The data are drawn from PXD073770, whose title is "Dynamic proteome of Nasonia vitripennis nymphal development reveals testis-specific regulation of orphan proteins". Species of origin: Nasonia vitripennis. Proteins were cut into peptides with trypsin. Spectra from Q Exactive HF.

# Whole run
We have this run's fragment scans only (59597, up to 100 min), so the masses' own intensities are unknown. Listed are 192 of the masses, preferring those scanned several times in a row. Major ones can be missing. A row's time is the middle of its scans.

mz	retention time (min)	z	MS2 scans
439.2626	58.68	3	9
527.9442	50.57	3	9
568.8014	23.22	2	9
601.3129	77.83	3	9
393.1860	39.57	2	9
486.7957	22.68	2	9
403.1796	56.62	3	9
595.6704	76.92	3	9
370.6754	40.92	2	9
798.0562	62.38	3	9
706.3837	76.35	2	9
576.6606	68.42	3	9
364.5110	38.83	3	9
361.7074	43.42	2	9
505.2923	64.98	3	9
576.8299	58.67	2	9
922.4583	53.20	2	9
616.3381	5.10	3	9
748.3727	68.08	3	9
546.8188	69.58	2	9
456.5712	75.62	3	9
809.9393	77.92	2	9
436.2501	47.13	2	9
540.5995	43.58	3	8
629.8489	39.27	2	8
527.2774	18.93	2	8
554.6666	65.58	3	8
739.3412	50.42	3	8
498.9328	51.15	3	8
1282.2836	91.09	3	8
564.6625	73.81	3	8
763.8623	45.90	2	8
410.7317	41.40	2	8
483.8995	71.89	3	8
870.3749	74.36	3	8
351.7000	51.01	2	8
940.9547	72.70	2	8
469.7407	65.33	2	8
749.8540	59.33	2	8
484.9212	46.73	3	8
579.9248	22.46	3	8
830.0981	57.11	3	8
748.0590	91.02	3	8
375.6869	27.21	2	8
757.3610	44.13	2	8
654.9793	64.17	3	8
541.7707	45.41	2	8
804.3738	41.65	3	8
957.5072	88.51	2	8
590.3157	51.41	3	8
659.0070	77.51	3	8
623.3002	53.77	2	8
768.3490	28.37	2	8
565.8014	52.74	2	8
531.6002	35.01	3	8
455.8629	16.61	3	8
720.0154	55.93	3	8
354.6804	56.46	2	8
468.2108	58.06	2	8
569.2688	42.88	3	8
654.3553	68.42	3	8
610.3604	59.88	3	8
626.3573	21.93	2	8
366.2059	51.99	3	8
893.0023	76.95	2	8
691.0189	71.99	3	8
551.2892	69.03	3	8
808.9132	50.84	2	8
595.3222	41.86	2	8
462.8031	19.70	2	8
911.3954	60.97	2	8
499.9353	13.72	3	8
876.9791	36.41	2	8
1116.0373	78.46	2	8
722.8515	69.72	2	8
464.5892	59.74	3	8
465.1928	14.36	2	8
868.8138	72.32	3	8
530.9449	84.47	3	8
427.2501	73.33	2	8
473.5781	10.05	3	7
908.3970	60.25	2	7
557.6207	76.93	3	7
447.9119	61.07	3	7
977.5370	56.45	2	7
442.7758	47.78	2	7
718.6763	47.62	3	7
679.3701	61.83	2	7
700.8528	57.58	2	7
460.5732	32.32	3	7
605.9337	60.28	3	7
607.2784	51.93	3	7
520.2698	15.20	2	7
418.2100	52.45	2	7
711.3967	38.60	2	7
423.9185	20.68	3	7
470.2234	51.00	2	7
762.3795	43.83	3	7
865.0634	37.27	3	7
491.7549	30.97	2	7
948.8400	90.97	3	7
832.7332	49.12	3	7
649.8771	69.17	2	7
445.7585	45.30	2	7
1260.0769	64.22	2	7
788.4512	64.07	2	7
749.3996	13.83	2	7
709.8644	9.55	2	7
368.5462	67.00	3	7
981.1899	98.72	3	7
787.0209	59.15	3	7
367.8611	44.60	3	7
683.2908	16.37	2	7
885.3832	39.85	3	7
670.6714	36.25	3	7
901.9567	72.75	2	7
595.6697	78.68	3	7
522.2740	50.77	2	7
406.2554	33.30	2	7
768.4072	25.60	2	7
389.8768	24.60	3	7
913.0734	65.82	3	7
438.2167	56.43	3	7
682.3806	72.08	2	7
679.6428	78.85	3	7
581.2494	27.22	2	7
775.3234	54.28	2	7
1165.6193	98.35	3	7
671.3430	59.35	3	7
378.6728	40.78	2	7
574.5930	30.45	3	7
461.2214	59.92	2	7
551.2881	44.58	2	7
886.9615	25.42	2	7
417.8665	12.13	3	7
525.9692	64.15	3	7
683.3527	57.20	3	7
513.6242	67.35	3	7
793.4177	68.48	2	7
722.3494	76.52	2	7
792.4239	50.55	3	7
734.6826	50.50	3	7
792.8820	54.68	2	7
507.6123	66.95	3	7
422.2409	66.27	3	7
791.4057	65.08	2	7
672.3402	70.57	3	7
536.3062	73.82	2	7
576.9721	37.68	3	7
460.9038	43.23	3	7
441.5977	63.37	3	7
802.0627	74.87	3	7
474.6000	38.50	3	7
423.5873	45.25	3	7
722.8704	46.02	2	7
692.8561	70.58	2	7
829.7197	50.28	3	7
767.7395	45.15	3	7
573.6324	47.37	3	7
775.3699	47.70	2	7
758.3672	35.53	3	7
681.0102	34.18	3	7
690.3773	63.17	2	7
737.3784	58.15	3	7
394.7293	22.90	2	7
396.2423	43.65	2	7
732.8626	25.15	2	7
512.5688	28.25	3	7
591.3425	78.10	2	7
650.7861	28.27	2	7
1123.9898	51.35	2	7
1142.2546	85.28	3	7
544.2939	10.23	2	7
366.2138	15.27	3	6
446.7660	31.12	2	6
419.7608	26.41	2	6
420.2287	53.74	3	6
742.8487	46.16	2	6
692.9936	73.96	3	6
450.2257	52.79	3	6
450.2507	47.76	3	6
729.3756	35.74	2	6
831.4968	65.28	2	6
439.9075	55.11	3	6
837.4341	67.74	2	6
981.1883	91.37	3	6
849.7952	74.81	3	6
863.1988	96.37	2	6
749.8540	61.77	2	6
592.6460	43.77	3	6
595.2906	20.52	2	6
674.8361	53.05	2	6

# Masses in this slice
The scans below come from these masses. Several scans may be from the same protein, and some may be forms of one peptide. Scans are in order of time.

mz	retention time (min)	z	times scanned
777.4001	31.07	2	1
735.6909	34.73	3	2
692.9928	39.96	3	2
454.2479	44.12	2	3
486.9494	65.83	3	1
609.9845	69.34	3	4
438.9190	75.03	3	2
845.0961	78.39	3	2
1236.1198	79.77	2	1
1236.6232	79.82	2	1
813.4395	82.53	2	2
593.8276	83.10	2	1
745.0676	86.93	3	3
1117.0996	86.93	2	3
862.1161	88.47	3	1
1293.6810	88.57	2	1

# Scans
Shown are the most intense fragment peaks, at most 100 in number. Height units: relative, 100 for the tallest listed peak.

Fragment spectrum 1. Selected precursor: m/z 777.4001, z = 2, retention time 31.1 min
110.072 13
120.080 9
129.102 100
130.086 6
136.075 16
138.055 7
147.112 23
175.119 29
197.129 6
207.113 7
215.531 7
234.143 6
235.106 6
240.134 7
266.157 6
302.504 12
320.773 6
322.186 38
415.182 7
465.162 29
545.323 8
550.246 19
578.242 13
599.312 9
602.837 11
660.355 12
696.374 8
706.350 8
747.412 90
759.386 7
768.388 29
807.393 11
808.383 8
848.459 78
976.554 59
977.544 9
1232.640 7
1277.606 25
Explained peaks:
120.080	Imm-F
136.075	Imm-Y
175.119	y1
207.113	a2
235.106	b2
322.186	y2
415.182	ADDL internal
465.162	b4
545.323	y9 2+
550.246	a5
578.242	b5
602.837	y10 2+
660.355	y11 2+
706.350	b6
747.412	y6
768.388	precursor-H2O 2+
807.393	b7
848.459	y7
976.554	y8
Hits:
* YADDLKTPAKEFR (prob. 99%)
Protein: Protein disulfide-isomerase (100121753, A0A7M7G6G1)

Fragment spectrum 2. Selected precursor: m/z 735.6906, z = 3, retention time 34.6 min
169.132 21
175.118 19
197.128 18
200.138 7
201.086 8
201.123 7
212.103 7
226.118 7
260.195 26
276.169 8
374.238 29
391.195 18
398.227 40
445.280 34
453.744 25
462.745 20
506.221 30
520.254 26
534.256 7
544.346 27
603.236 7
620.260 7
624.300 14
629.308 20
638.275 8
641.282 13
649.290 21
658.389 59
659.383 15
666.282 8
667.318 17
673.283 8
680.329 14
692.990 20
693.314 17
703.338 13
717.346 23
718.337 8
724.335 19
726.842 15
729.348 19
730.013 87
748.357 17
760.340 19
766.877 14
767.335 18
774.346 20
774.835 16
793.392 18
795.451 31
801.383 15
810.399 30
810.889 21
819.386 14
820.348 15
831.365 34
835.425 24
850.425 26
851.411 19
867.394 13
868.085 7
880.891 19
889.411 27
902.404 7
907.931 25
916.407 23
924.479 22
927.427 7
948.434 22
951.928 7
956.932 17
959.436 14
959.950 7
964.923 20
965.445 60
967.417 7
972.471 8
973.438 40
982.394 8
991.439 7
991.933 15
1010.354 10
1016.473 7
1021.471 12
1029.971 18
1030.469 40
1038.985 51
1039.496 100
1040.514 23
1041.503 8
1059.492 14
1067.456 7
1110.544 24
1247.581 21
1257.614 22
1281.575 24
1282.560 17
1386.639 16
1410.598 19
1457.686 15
Explained peaks:
200.138	KA internal
201.086	AE internal
260.195	y2
276.169	b2
374.238	y3
391.195	b3
398.227	y7 2+
445.280	y4
453.744	y8-H2O 2+
462.745	y8 2+
506.221	b4
520.254	y9 2+
544.346	y5
603.236	b5-NH3
620.260	b5
629.308	y11 2+
641.282	b11 2+
658.389	y6
692.990	y18 3+
729.348	y13 2+
730.013	precursor-NH3 3+
748.357	b6
774.346	b13 2+
793.392	y14 2+
795.451	y7
801.383	b7-H2O
819.386	b7
831.365	b14 2+
850.425	y15 2+
880.891	b15 2+
907.931	y16 2+
916.407	b16 2+
924.479	y8
948.434	b8
956.932	y17-NH3 2+
964.923	b17-NH3 2+
965.445	y17 2+
973.438	b17 2+
1021.471	b18-NH3 2+
1029.971	b18 2+
1030.469	y18-NH3 2+
1038.985	y18 2+
1039.496	y9
1110.544	y10
1257.614	y11
1281.575	b11
1386.639	y12
1410.598	b12
1457.686	y13
Hits:
* KFDDNKAEFADEHNVANLK (prob. 99%)
Protein: Protein disulfide-isomerase (100121753, A0A7M7G6G1)

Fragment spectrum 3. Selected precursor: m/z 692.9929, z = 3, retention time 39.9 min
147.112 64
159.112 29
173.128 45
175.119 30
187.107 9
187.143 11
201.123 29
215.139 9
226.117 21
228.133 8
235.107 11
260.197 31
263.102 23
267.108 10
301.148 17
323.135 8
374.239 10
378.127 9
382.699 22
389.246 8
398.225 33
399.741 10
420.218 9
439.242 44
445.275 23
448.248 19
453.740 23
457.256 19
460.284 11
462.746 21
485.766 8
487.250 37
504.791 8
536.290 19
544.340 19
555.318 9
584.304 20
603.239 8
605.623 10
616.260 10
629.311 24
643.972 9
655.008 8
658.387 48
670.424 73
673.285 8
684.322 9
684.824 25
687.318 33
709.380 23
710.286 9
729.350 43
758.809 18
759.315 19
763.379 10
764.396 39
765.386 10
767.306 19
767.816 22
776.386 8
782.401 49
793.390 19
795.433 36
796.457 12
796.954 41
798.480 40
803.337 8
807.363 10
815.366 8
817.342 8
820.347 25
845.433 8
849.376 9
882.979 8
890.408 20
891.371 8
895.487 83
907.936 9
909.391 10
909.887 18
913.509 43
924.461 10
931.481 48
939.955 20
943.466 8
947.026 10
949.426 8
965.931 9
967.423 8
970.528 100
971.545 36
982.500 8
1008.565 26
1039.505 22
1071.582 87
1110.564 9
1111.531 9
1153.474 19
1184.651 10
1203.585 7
Relative to scan 2, this peptide measures about 128.09 Da lighter. Shared peaks include scan 2's y7 2+, y8 2+, y9, y10, y11 2+, y13 2+, y14 2+ and y16 2+. Moved by the same mass, divided by the ion's charge: scan 2's b3 to 263.102 (b2 here), b4 to 378.127 (b3 here), b8 to 820.347 (b7 here), b11 to 1153.474 (b10 here), b13 2+ to 710.286 (b12 2+ here).
Explained peaks:
147.112	y1
235.107	a2
260.197	y2
263.102	b2
374.239	y3
378.127	b3
398.225	y7 2+
445.275	y4
453.740	y8-H2O 2+
462.746	y8 2+
544.340	y5
603.239	b5-NH3
605.623	y16 3+
629.311	y11 2+
658.387	y6
673.285	b6-H2O
684.824	y12-H2O 2+
687.318	precursor-NH3 3+
710.286	b12 2+
729.350	y13 2+
758.809	b13-NH3 2+
759.315	b13-NH3 2+ M+1
767.306	b13 2+
793.390	y14 2+
795.433	y7
820.347	b7
907.936	y16 2+
909.391	b16 2+
909.887	b16 2+ M+1
965.931	b17 2+
967.423	b8
1039.505	y9
1110.564	y10
1153.474	b10
Hits:
* FDDNKAEFADEHNVANLK (prob. 99%)
Protein: Protein disulfide-isomerase (100121753, A0A7M7G6G1)

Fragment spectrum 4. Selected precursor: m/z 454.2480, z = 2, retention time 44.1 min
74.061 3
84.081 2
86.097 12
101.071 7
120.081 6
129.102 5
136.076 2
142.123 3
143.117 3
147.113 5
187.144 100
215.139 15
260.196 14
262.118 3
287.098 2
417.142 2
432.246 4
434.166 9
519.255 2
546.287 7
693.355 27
Explained peaks:
74.061	a1
84.081	Imm-K-NH3
86.097	Imm-L/I
120.081	Imm-F
129.102	y1-H2O
147.113	y1
187.144	a2
215.139	b2
260.196	y2
262.118	FN internal
287.098	NGD internal
432.246	y4
434.166	FNGD internal
546.287	y5
693.355	y6
Hits:
* TIFNGDIK (prob. 99%)
Protein: Protein disulfide-isomerase (100121753, A0A7M7G6G1)

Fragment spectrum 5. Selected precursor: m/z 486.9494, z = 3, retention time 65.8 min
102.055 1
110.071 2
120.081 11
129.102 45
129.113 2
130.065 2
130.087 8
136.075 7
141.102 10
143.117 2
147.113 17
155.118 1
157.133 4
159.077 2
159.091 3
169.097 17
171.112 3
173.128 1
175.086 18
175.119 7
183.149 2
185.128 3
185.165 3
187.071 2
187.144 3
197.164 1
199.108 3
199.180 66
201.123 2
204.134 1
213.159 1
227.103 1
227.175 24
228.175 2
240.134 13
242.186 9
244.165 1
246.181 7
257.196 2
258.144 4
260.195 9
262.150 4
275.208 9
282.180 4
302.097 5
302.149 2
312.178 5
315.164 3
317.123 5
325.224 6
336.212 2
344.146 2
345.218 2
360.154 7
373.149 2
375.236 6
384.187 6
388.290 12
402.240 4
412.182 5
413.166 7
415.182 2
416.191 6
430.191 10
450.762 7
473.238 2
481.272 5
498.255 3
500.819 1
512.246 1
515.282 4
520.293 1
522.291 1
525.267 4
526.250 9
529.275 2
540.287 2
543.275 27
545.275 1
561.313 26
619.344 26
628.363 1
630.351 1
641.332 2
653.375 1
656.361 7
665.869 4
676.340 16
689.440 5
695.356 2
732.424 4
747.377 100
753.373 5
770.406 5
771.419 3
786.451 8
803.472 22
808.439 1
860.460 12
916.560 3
Explained peaks:
129.102	y1-H2O
130.087	y1-NH3
147.113	y1
159.091	Imm-W
257.196	y2-H2O
275.208	y2
302.097	ADD internal
315.164	b3
344.146	DDI internal
345.218	y5 2+
388.290	y3
402.240	y6 2+
412.182	b4-H2O
413.166	b4-NH3
415.182	ADDI internal
416.191	NW[+15.9949]V internal
430.191	b4
481.272	precursor-NH3 3+
515.282	a5
525.267	b5-H2O
526.250	b5-NH3
529.275	INW[+15.9949]V internal
543.275	b5
628.363	a6
630.351	y10 2+
656.361	b6
665.869	y11 2+
689.440	y5
753.373	b7-NH3
770.406	b7
786.451	y6-NH3
803.472	y6
916.560	y7
Hits:
* KADDIINW[+15.9949]VLKK (prob. 75%)
* other (prob. 25%)
Protein: Protein disulfide-isomerase (100121753, A0A7M7G6G1), if the peptide is right

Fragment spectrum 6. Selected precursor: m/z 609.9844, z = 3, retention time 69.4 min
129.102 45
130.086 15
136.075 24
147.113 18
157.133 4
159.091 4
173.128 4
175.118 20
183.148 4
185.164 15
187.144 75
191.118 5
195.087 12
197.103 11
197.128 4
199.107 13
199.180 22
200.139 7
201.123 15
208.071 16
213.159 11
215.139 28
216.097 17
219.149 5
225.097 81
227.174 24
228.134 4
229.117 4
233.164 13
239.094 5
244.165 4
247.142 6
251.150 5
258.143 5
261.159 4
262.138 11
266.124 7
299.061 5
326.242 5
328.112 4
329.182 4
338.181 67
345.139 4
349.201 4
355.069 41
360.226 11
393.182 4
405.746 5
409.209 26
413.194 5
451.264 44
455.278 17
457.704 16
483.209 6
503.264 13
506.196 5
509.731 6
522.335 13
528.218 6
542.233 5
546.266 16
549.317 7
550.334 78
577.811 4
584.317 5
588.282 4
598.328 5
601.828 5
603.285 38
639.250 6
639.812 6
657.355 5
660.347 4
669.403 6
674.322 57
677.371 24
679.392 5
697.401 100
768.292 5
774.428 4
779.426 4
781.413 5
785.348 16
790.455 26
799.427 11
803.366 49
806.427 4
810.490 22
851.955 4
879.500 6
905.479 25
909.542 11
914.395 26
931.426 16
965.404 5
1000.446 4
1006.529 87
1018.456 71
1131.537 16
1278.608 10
Explained peaks:
129.102	y1-H2O
130.086	y1-NH3
147.113	y1
173.128	LS-CO internal
185.164	LV-CO internal
195.087	GH internal
197.103	a2
199.180	LL-CO internal
201.123	LS internal
213.159	LV internal
216.097	SQ internal
219.149	VF-CO internal
225.097	b2
227.174	LL internal
233.164	FL-CO internal
247.142	VF internal
251.150	HL internal
261.159	FL internal
262.138	y2
266.124	AGH internal
326.242	LLV internal
329.182	LSQ internal
338.181	b3
345.139	SQE internal
349.201	b6 2+
360.226	LVF internal
393.182	y7-H2O 2+
405.746	b7 2+
409.209	y3
413.194	AGHF internal
451.264	b4
457.704	y8-NH3 2+
509.731	y9 2+
522.335	a5
546.266	y4
550.334	b5
577.811	b10 2+
603.285	y5
639.812	y11 2+
669.403	a6
674.322	y6
679.392	b6-H2O
697.401	b6
785.348	y7-H2O
803.366	y7
810.490	b7
879.500	b8-H2O
914.395	y8-NH3
931.426	y8
1000.446	y9-H2O
1018.456	y9
1131.537	y10
1278.608	y11
Hits:
* SHLLVFLSQEAGHFDK (prob. 99%)
Protein: Protein disulfide-isomerase (100121753, A0A7M7G6G1)
Probable second peptide in the scan: TLTDLQQFVR (2+, m/z 610.84): y1 175.118, b2 215.139, y4 549.317, y5 677.371, y6 790.455, y7 905.479, y8 1006.529

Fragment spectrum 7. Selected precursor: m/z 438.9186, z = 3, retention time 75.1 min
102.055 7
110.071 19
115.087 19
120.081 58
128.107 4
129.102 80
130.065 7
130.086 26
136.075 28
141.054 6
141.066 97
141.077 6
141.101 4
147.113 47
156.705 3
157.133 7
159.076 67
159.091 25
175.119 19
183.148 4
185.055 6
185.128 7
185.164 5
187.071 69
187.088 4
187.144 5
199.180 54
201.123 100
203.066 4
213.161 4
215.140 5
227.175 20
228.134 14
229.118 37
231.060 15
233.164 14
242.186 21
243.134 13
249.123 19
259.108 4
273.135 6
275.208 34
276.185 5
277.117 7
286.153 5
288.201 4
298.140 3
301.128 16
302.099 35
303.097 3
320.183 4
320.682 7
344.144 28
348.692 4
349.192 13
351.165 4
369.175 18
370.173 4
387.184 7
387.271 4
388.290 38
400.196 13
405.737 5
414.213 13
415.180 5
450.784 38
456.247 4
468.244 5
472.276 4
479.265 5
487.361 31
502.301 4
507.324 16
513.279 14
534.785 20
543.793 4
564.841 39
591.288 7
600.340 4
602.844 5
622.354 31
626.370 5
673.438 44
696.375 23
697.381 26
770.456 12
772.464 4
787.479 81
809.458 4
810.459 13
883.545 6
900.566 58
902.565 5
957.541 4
Explained peaks:
129.102	y1-H2O
130.086	y1-NH3
147.113	y1
159.076	a2
159.091	Imm-W
187.071	b2
201.123	DI-CO internal
203.066	DD-CO internal
228.134	IN internal
229.118	DI internal
231.060	DD internal
242.186	LK internal
273.135	NW-CO internal
275.208	y2
286.153	WV internal
301.128	NW internal
302.099	b3
344.144	DDI internal
387.184	a4
388.290	y3
400.196	NWV internal
414.213	INW internal
415.180	b4
450.784	y7 2+
456.247	DIIN internal
487.361	y4
507.324	y8 2+
513.279	INWV internal
564.841	y9 2+
622.354	y10 2+
673.438	y5
770.456	y6-NH3
787.479	y6
883.545	y7-NH3
900.566	y7
Hits:
* ADDIINWVLKK (prob. 99%)
Protein: Protein disulfide-isomerase (100121753, A0A7M7G6G1)
Probable second peptide in the scan: LLEFLGHDVLR (3+, m/z 437.92): y1 175.119, b2 227.175, y2 288.201, y3 387.271, y4 502.301, y6 696.375, y7 809.458

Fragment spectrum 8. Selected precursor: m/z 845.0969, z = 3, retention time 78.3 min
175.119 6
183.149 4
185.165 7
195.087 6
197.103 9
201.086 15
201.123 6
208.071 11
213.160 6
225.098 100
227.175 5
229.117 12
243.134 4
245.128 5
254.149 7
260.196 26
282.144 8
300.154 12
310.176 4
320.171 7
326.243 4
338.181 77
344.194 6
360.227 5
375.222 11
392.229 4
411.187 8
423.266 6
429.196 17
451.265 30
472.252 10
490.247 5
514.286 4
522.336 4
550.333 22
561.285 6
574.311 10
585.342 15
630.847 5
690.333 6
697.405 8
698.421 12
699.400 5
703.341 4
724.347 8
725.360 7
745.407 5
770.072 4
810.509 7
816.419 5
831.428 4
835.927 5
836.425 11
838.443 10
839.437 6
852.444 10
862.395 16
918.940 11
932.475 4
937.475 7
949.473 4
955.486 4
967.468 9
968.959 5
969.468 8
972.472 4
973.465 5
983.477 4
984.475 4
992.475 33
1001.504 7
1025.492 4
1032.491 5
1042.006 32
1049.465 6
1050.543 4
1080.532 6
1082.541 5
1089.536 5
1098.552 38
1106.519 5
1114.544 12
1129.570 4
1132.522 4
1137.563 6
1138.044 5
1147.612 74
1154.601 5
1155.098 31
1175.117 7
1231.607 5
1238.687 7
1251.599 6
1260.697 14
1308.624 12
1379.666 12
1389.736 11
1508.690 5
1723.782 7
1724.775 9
Compared with scan 6, the neutral mass is about 705.34 Da heavier. The peaks in common include scan 6's b2, b3, b4, b5 and b6. Shifted by that mass: that scan's y1 to 852.444 (y7 here), y2 to 967.468 (y8 here), y3 to 1114.544 (y9 here), y4 to 1251.599 (y10 here), y5 to 1308.624 (y11 here).
Explained peaks:
185.165	LV-CO internal
195.087	GH internal
197.103	a2
201.123	LS internal
213.160	LV internal
225.098	b2
227.175	LL internal
229.117	DL internal
260.196	y2
320.171	b3-H2O
326.243	LLV internal
338.181	b3
360.227	LVF internal
375.222	y3
451.265	b4
490.247	y4
522.336	a5
550.333	b5
561.285	y5
690.333	y12 2+
697.405	b6
724.347	y6
852.444	y7
862.395	y15 2+
918.940	y16 2+
949.473	y8-H2O
967.468	y8
983.477	y17-H2O 2+
992.475	y17 2+
1042.006	y18 2+
1089.536	y19-H2O 2+
1098.552	y19 2+
1114.544	y9
1154.601	b10
1155.098	y20 2+
1251.599	y10
1308.624	y11
1379.666	y12
1508.690	y13
1723.782	y15
1724.775	y15 M+1
Hits:
* SHLLVFLSQEAGHFDKYADDLK (prob. 99%)
Protein: Protein disulfide-isomerase (100121753, A0A7M7G6G1)
Probable second peptide in the scan: EAVELPLTHFELYK (2+, m/z 844.95): b2 201.086, b3 300.154, y2 310.176, b4 429.196, y6 836.425, y7 937.475, y9 1147.612, y10 1260.697, y11 1389.736

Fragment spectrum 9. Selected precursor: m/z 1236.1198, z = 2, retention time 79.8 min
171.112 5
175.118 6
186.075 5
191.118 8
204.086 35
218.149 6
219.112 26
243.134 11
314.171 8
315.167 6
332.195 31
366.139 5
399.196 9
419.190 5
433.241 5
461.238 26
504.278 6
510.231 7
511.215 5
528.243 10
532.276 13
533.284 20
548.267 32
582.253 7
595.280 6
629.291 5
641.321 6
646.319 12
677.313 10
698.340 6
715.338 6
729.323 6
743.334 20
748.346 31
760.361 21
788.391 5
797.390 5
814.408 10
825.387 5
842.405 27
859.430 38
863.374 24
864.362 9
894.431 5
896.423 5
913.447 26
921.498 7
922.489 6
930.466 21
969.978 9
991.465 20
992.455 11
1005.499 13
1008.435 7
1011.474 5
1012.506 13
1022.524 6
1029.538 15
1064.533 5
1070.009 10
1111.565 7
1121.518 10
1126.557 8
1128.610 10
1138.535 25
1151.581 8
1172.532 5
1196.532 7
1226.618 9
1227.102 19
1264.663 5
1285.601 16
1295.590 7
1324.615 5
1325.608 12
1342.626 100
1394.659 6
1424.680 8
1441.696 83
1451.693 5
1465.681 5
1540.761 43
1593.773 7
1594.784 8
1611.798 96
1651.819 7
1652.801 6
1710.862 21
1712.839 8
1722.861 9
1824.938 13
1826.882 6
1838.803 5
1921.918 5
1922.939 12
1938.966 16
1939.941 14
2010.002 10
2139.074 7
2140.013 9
Explained peaks:
171.112	VA internal
191.118	a2
218.149	y2
219.112	b2
243.134	IE internal
314.171	IEA internal
315.167	y3-NH3
332.195	b3
399.196	ANNV internal
433.241	a4
461.238	b4
504.278	a5
532.276	b5
533.284	b5 M+1
548.267	y5
629.291	b6-NH3
646.319	b6
677.313	y6
743.334	b7-NH3
748.346	y7
760.361	b7
797.390	y15-H2O 2+
842.405	b8-NH3
859.430	b8
863.374	y8
913.447	b9-NH3
930.466	b9
969.978	y18 2+
991.465	y9
1005.499	b19 2+
1012.506	b10-NH3
1029.538	b10
1070.009	b20 2+
1111.565	b11-NH3
1121.518	y10-NH3
1126.557	y21 2+
1128.610	b11
1138.535	y10
1226.618	precursor-H2O 2+
1227.102	precursor-NH3 2+
1285.601	y11
1324.615	y12-H2O
1325.608	y12-NH3
1342.626	y12
1424.680	y13-NH3
1441.696	y13
1540.761	y14
1593.773	y15-H2O
1594.784	y15-NH3
1611.798	y15
1710.862	y16
1921.918	y18-NH3
1938.966	y18
2010.002	b19
Hits:
* AFIEANNVAVVGFFKDAESENAK at M+1 (prob. 99%)
Protein: Protein disulfide-isomerase (100121753, A0A7M7G6G1)

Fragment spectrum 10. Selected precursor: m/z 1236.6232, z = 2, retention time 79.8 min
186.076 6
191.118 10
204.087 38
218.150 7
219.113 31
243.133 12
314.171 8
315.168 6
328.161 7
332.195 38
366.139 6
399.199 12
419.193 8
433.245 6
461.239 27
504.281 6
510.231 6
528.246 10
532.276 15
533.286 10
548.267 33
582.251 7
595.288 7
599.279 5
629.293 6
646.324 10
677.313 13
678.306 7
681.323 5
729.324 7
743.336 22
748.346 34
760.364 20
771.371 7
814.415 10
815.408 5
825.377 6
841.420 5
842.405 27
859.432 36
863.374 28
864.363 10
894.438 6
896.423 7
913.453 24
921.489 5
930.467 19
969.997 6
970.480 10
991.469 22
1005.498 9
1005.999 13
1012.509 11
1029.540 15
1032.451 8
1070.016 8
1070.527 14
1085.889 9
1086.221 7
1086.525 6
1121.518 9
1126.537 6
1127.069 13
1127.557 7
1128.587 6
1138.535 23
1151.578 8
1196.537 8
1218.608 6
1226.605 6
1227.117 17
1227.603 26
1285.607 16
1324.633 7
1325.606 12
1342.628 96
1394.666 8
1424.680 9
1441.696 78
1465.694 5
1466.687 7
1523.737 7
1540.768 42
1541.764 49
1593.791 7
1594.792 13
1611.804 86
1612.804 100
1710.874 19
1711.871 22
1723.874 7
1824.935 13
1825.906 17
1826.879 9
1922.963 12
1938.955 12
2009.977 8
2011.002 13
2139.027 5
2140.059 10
Explained peaks:
191.118	a2
218.150	y2
219.113	b2
243.133	IE internal
314.171	IEA internal
315.168	y3-NH3
328.161	NNV internal
332.195	b3
399.199	ANNV internal
433.245	a4
461.239	b4
504.281	a5
532.276	b5
548.267	y5
629.293	b6-NH3
646.324	b6
677.313	y6
743.336	b7-NH3
748.346	y7
760.364	b7
841.420	b8-H2O
842.405	b8-NH3
859.432	b8
863.374	y8
913.453	b9-NH3
930.467	b9
991.469	y9
1005.498	b19 2+
1005.999	b19 2+ M+1
1012.509	b10-NH3
1029.540	b10
1070.016	b20 2+
1070.527	b20 2+ M+1
1121.518	y10-NH3
1138.535	y10
1226.605	precursor-H2O 2+
1227.117	precursor-NH3 2+
1285.607	y11
1324.633	y12-H2O
1325.606	y12-NH3
1342.628	y12
1424.680	y13-NH3
1441.696	y13
1523.737	y14-NH3
1540.768	y14
1541.764	y14 M+1
1593.791	y15-H2O
1594.792	y15-NH3
1611.804	y15
1612.804	y15 M+1
1710.874	y16
1711.871	y16 M+1
1824.935	y17
1922.963	b18
1938.955	y18
2009.977	b19
2139.027	b20
Hits:
* AFIEANNVAVVGFFKDAESENAK at M+2 (prob. 99%)
Protein: Protein disulfide-isomerase (100121753, A0A7M7G6G1)

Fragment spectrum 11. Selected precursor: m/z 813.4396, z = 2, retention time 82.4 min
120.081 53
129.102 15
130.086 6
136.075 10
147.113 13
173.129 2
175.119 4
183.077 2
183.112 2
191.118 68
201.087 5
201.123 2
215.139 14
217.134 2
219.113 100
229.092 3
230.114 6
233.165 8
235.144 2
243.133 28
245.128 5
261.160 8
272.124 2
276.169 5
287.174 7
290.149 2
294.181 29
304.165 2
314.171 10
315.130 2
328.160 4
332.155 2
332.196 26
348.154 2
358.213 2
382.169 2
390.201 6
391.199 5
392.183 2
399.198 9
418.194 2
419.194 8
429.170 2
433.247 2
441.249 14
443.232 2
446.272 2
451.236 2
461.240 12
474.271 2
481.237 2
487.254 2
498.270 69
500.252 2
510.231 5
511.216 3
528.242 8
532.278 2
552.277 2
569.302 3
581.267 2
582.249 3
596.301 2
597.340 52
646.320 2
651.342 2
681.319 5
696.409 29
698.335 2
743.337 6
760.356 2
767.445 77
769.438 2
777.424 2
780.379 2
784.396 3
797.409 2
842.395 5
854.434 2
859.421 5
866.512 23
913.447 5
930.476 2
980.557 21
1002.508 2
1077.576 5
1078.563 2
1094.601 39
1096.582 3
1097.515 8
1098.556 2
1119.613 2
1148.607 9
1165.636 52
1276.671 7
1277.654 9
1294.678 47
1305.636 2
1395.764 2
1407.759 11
Explained peaks:
120.081	Imm-F
129.102	y1-H2O
130.086	y1-NH3
147.113	y1
183.077	EA-H2O internal
191.118	a2
201.087	EA internal
215.139	IE-CO internal
219.113	b2
229.092	NN internal
233.165	FI-CO internal
243.133	IE internal
261.160	FI internal
276.169	y2-H2O
294.181	y2
304.165	VGF internal
314.171	IEA internal
315.130	EAN internal
328.160	NNV internal
332.196	b3
390.201	FIE internal
399.198	ANNV internal
429.170	EANN internal
433.247	a4
441.249	y3
443.232	b4-H2O
451.236	VGFF internal
461.240	b4
498.270	y4
532.278	b5
597.340	y5
646.320	b6
696.409	y6
743.337	b7-NH3
760.356	b7
767.445	y7
866.512	y8
913.447	b9-NH3
930.476	b9
980.557	y9
1077.576	y10-NH3
1094.601	y10
1148.607	y11-NH3
1165.636	y11
1276.671	y12-H2O
1277.654	y12-NH3
1294.678	y12
1407.759	y13
Hits:
* AFIEANNVAVVGFFK (prob. 99%)
Protein: Protein disulfide-isomerase (100121753, A0A7M7G6G1)

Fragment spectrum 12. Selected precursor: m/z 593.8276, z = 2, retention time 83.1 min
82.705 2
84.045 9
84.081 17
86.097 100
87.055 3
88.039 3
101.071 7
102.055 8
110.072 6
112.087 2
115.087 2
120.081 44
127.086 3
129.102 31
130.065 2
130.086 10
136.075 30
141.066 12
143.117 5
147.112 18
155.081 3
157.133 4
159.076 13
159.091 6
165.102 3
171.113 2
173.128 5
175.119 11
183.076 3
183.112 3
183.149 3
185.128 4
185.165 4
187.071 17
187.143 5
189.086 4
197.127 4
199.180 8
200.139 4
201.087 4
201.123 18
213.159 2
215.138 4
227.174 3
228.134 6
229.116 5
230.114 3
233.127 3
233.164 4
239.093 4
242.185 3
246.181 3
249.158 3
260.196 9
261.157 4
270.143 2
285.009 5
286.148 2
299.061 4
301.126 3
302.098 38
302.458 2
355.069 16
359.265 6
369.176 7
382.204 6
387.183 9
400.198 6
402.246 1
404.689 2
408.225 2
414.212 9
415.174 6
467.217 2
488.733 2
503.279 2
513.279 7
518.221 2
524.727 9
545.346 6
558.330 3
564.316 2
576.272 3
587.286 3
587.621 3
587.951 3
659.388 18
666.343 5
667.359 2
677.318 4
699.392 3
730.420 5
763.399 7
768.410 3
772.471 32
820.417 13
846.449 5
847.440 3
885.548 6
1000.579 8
Compared with scan 7, this peptide measures about 128.09 Da lighter. The peaks in common include that scan's b2, b3 and y1. Shifted by that mass: that scan's y3 to 260.196 (y2 here), y4 to 359.265 (y3 here), y5 to 545.346 (y4 here), y6 to 659.388 (y5 here), y7 to 772.471 (y6 here).
Explained peaks:
84.081	Imm-K-NH3
86.097	Imm-L/I
87.055	Imm-N
88.039	Imm-D
129.102	y1-H2O
130.086	y1-NH3
147.112	y1
159.076	a2
159.091	Imm-W
187.071	b2
242.185	y2-H2O
260.196	y2
302.098	b3
359.265	y3
400.198	NWV internal
414.212	INW internal
513.279	INWV internal
545.346	y4
659.388	y5
772.471	y6
885.548	y7
1000.579	y8
Hits:
* ADDIINWVLK (prob. 99%)
Protein: Protein disulfide-isomerase (100121753, A0A7M7G6G1)
Probable second peptide in the scan: FKLFFYLGPYQEVK (3+, m/z 593.66): y2 246.181, y4 503.279, y5 666.343, y6 763.399, y7 820.417, b6 846.449

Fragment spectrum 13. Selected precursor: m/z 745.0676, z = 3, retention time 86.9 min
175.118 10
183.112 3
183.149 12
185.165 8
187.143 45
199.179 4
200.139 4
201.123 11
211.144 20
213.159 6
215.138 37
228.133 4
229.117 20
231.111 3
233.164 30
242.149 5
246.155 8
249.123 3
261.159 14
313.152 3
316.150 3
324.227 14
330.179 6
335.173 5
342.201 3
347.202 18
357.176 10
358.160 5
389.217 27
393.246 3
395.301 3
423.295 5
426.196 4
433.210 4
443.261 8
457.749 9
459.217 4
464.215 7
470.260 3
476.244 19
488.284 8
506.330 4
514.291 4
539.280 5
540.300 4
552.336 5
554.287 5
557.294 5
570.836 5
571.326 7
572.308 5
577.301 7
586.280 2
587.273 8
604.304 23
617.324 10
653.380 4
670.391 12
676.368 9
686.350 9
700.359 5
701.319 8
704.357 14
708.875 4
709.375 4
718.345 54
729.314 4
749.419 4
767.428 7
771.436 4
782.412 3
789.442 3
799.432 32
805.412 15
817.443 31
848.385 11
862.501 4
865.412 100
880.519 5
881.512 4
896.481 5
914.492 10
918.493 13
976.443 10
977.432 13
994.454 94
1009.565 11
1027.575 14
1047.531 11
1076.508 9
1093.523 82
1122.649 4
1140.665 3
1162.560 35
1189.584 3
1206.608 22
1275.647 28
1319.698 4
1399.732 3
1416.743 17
Explained peaks:
175.118	y1
183.112	SL-H2O internal
183.149	LP-CO internal
185.165	IV-CO internal
200.139	QV-CO internal
201.123	SL internal
211.144	LP internal
213.159	IV internal
228.133	QV internal
229.117	VE internal
233.164	a2
242.149	IQ internal
246.155	y2
261.159	b2
316.150	VES internal
324.227	LPL internal
330.179	y3-NH3
342.201	IVE internal
347.202	y3
357.176	QVE internal
389.217	b3
423.295	PLIV internal
433.210	y7 2+
459.217	y4-NH3
470.260	IQVE internal
476.244	y4
488.284	b4
552.336	PLIVE internal
587.273	y5-NH3
604.304	y5
617.324	b5
676.368	a6
686.350	b6-H2O
700.359	y12-NH3 2+
701.319	y6-NH3
704.357	b6
708.875	y12 2+
709.375	y12 2+ M+1
718.345	y6
789.442	a7
799.432	b7-H2O
817.443	b7
848.385	y7-NH3
865.412	y7
896.481	b8-H2O
914.492	b8
976.443	y8-H2O
977.432	y8-NH3
994.454	y8
1009.565	b9-H2O
1027.575	b9
1093.523	y9
1122.649	b10-H2O
1140.665	b10
1189.584	y10-NH3
1206.608	y10
1319.698	y11
1416.743	y12
Hits:
* FIQVESLPLIVEFNQETAR (prob. 99%)
Protein: Protein disulfide-isomerase (100121753, A0A7M7G6G1)

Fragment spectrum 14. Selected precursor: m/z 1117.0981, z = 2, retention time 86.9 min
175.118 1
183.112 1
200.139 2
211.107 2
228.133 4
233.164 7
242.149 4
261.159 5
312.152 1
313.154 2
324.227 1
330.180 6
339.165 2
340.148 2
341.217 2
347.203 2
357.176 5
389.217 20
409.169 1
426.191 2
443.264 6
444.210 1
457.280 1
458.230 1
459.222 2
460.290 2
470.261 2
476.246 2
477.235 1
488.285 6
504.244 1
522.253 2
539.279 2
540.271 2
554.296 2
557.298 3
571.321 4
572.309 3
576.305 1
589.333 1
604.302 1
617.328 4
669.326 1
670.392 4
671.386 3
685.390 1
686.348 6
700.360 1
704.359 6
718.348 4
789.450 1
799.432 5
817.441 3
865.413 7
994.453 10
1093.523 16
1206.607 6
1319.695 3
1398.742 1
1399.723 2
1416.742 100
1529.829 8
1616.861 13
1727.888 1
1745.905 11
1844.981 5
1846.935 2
Same neutral mass as scan 13, at another charge and at about the same time. Shared peaks include scan 13's y5, y6, y7, y8, y9, y10, y11 and y12.
Explained peaks:
175.118	y1
200.139	QV-CO internal
228.133	QV internal
233.164	a2
242.149	IQ internal
261.159	b2
324.227	LPL internal
330.180	y3-NH3
339.165	QVE-H2O internal
341.217	IQV internal
347.203	y3
357.176	QVE internal
389.217	b3
444.210	QVES internal
458.230	y4-H2O
459.222	y4-NH3
460.290	a4
470.261	IQVE internal
476.246	y4
488.285	b4
589.333	a5
604.302	y5
617.328	b5
686.348	b6-H2O
700.360	y12-NH3 2+
704.359	b6
718.348	y6
789.450	a7
799.432	b7-H2O
817.441	b7
865.413	y7
994.453	y8
1093.523	y9
1206.607	y10
1319.695	y11
1398.742	y12-H2O
1399.723	y12-NH3
1416.742	y12
1529.829	y13
1616.861	y14
1727.888	y15-H2O
1745.905	y15
1844.981	y16
Hits:
* FIQVESLPLIVEFNQETAR (prob. 99%)
Protein: Protein disulfide-isomerase (100121753, A0A7M7G6G1)

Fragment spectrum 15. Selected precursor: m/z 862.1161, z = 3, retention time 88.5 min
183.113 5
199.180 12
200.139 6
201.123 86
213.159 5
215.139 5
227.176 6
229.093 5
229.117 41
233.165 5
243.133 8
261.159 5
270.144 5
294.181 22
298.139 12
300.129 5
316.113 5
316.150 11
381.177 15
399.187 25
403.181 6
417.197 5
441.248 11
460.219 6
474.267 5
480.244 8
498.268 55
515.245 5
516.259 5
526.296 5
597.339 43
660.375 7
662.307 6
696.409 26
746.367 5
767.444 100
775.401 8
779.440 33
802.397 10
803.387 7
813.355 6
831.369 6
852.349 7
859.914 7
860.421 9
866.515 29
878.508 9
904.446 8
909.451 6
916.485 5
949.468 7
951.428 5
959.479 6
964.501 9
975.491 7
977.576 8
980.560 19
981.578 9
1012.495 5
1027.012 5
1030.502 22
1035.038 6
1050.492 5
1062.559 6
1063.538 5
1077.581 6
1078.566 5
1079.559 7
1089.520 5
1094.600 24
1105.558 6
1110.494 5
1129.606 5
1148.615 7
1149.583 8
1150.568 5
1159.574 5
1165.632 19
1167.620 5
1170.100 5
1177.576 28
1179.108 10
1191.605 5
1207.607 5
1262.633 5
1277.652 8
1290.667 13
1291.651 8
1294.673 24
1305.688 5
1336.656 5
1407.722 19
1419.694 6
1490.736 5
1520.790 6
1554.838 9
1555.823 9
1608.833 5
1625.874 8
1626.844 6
Compared with scan 11, this peptide measures about 958.46 Da heavier. Shared peaks include scan 11's y5, y6, y7, y8, y9, y10, y11 and y12. Moved by the same mass: scan 11's b2 to 1177.576 (b11 here), b3 to 1290.667 (b12 here), b4 to 1419.694 (b13 here), b5 to 1490.736 (b14 here).
Explained peaks:
200.139	AK internal
201.123	a2
215.139	IE-CO internal
229.093	NN internal
229.117	b2
233.165	FI-CO internal
243.133	IE internal
261.159	FI internal
294.181	y2
298.139	b3-H2O
300.129	ANN internal
316.113	DEA internal
316.150	b3
399.187	b4-H2O
403.181	STVD internal
417.197	b4
441.248	y3
480.244	b9 2+
498.268	y4
516.259	b5
597.339	y5
696.409	y6
767.444	y7
813.355	b8-H2O
831.369	b8
859.914	b16 2+
860.421	b16 2+ M+1
866.515	y8
909.451	b17 2+
959.479	b9
980.560	y9
1012.495	b10-H2O
1030.502	b10
1035.038	y19 2+
1063.538	b21-H2O 2+
1077.581	y10-NH3
1094.600	y10
1148.615	y11-NH3
1149.583	a11
1159.574	b11-H2O
1165.632	y11
1170.100	y22-NH3 2+
1177.576	b11
1277.652	y12-NH3
1290.667	b12
1294.673	y12
1419.694	b13
1490.736	b14
1554.838	y14
1608.833	y15-NH3
1625.874	y15
Hits:
* DLSTVDEAKAFIEANNVAVVGFFK (prob. 99%)
Protein: Protein disulfide-isomerase (100121753, A0A7M7G6G1)

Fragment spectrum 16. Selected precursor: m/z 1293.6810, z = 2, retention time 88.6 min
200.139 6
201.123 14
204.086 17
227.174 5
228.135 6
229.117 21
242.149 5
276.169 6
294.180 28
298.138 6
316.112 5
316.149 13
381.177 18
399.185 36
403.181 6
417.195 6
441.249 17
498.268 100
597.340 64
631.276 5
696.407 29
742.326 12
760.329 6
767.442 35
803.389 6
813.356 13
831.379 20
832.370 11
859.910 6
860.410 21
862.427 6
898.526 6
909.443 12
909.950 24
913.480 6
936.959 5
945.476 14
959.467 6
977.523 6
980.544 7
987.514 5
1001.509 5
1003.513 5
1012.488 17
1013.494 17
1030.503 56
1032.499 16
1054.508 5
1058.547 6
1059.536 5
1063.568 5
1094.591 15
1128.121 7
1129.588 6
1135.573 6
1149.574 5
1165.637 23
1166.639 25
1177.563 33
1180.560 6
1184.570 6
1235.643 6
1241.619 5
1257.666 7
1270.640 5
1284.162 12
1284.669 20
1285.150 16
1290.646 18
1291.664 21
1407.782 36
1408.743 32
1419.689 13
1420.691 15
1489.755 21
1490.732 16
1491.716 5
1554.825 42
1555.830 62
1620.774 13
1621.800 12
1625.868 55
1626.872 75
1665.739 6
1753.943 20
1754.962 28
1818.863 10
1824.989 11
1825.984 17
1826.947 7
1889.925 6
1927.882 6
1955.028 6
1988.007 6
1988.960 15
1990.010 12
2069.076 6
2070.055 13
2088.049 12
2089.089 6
Explained peaks:
200.139	AK internal
201.123	a2
229.117	b2
276.169	y2-H2O
294.180	y2
298.138	b3-H2O
316.112	DEA internal
316.149	b3
399.185	b4-H2O
403.181	STVD internal
417.195	b4
441.249	y3
498.268	y4
597.340	y5
696.407	y6
742.326	b7-H2O
760.329	b7
767.442	y7
813.356	b8-H2O
831.379	b8
859.910	b16 2+
860.410	b16 2+ M+1
909.443	b17 2+
909.950	b17 2+ M+1
959.467	b9
977.523	y18 2+
980.544	y9
1012.488	b10-H2O
1013.494	b10-H2O M+1
1030.503	b10
1094.591	y10
1149.574	a11
1165.637	y11
1166.639	y11 M+1
1177.563	b11
1284.162	precursor-NH3 2+
1284.669	precursor-NH3 2+ M+1
1290.646	b12
1407.782	y13
1419.689	b13
1420.691	b13 M+1
1490.732	b14
1554.825	y14
1555.830	y14 M+1
1625.868	y15
1626.872	y15 M+1
1753.943	y16
1824.989	y17
1825.984	y17 M+1
1988.007	b19
2069.076	y19
2070.055	b20-NH3
Hits:
* DLSTVDEAKAFIEANNVAVVGFFK at M+2 (prob. 95%)
Protein: Protein disulfide-isomerase (100121753, A0A7M7G6G1)

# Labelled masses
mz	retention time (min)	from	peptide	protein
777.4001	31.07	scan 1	YADDLKTPAKEFR	Protein disulfide-isomerase (A0A7M7G6G1)
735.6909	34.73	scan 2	KFDDNKAEFADEHNVANLK	Protein disulfide-isomerase (A0A7M7G6G1)
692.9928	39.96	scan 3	FDDNKAEFADEHNVANLK	Protein disulfide-isomerase (A0A7M7G6G1)
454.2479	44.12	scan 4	TIFNGDIK	Protein disulfide-isomerase (A0A7M7G6G1)
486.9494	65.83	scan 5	KADDIINW[+15.9949]VLKK (uncertain)	Protein disulfide-isomerase (A0A7M7G6G1), if the peptide is right
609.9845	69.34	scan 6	SHLLVFLSQEAGHFDK	Protein disulfide-isomerase (A0A7M7G6G1)
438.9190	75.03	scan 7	ADDIINWVLKK	Protein disulfide-isomerase (A0A7M7G6G1)
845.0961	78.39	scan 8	SHLLVFLSQEAGHFDKYADDLK	Protein disulfide-isomerase (A0A7M7G6G1)
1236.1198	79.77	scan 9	AFIEANNVAVVGFFKDAESENAK at M+1	Protein disulfide-isomerase (A0A7M7G6G1)
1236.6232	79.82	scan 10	AFIEANNVAVVGFFKDAESENAK at M+2	Protein disulfide-isomerase (A0A7M7G6G1)
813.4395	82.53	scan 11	AFIEANNVAVVGFFK	Protein disulfide-isomerase (A0A7M7G6G1)
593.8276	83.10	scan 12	ADDIINWVLK	Protein disulfide-isomerase (A0A7M7G6G1)
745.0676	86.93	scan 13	FIQVESLPLIVEFNQETAR	Protein disulfide-isomerase (A0A7M7G6G1)
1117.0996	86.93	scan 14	FIQVESLPLIVEFNQETAR	Protein disulfide-isomerase (A0A7M7G6G1)
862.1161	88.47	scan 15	DLSTVDEAKAFIEANNVAVVGFFK	Protein disulfide-isomerase (A0A7M7G6G1)
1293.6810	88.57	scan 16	DLSTVDEAKAFIEANNVAVVGFFK at M+2	Protein disulfide-isomerase (A0A7M7G6G1)

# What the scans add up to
- Scans 1, 2, 3, 4, 6, 7, 8, 9, 10, 11, 12, 13, 14, 15 and 16: 12 peptides of Protein disulfide-isomerase (100121753, A0A7M7G6G1). These scans cover residues 121-131, 138-169, 207-225 and 227-282 of its 496 residues. Scan 5 may belong here too.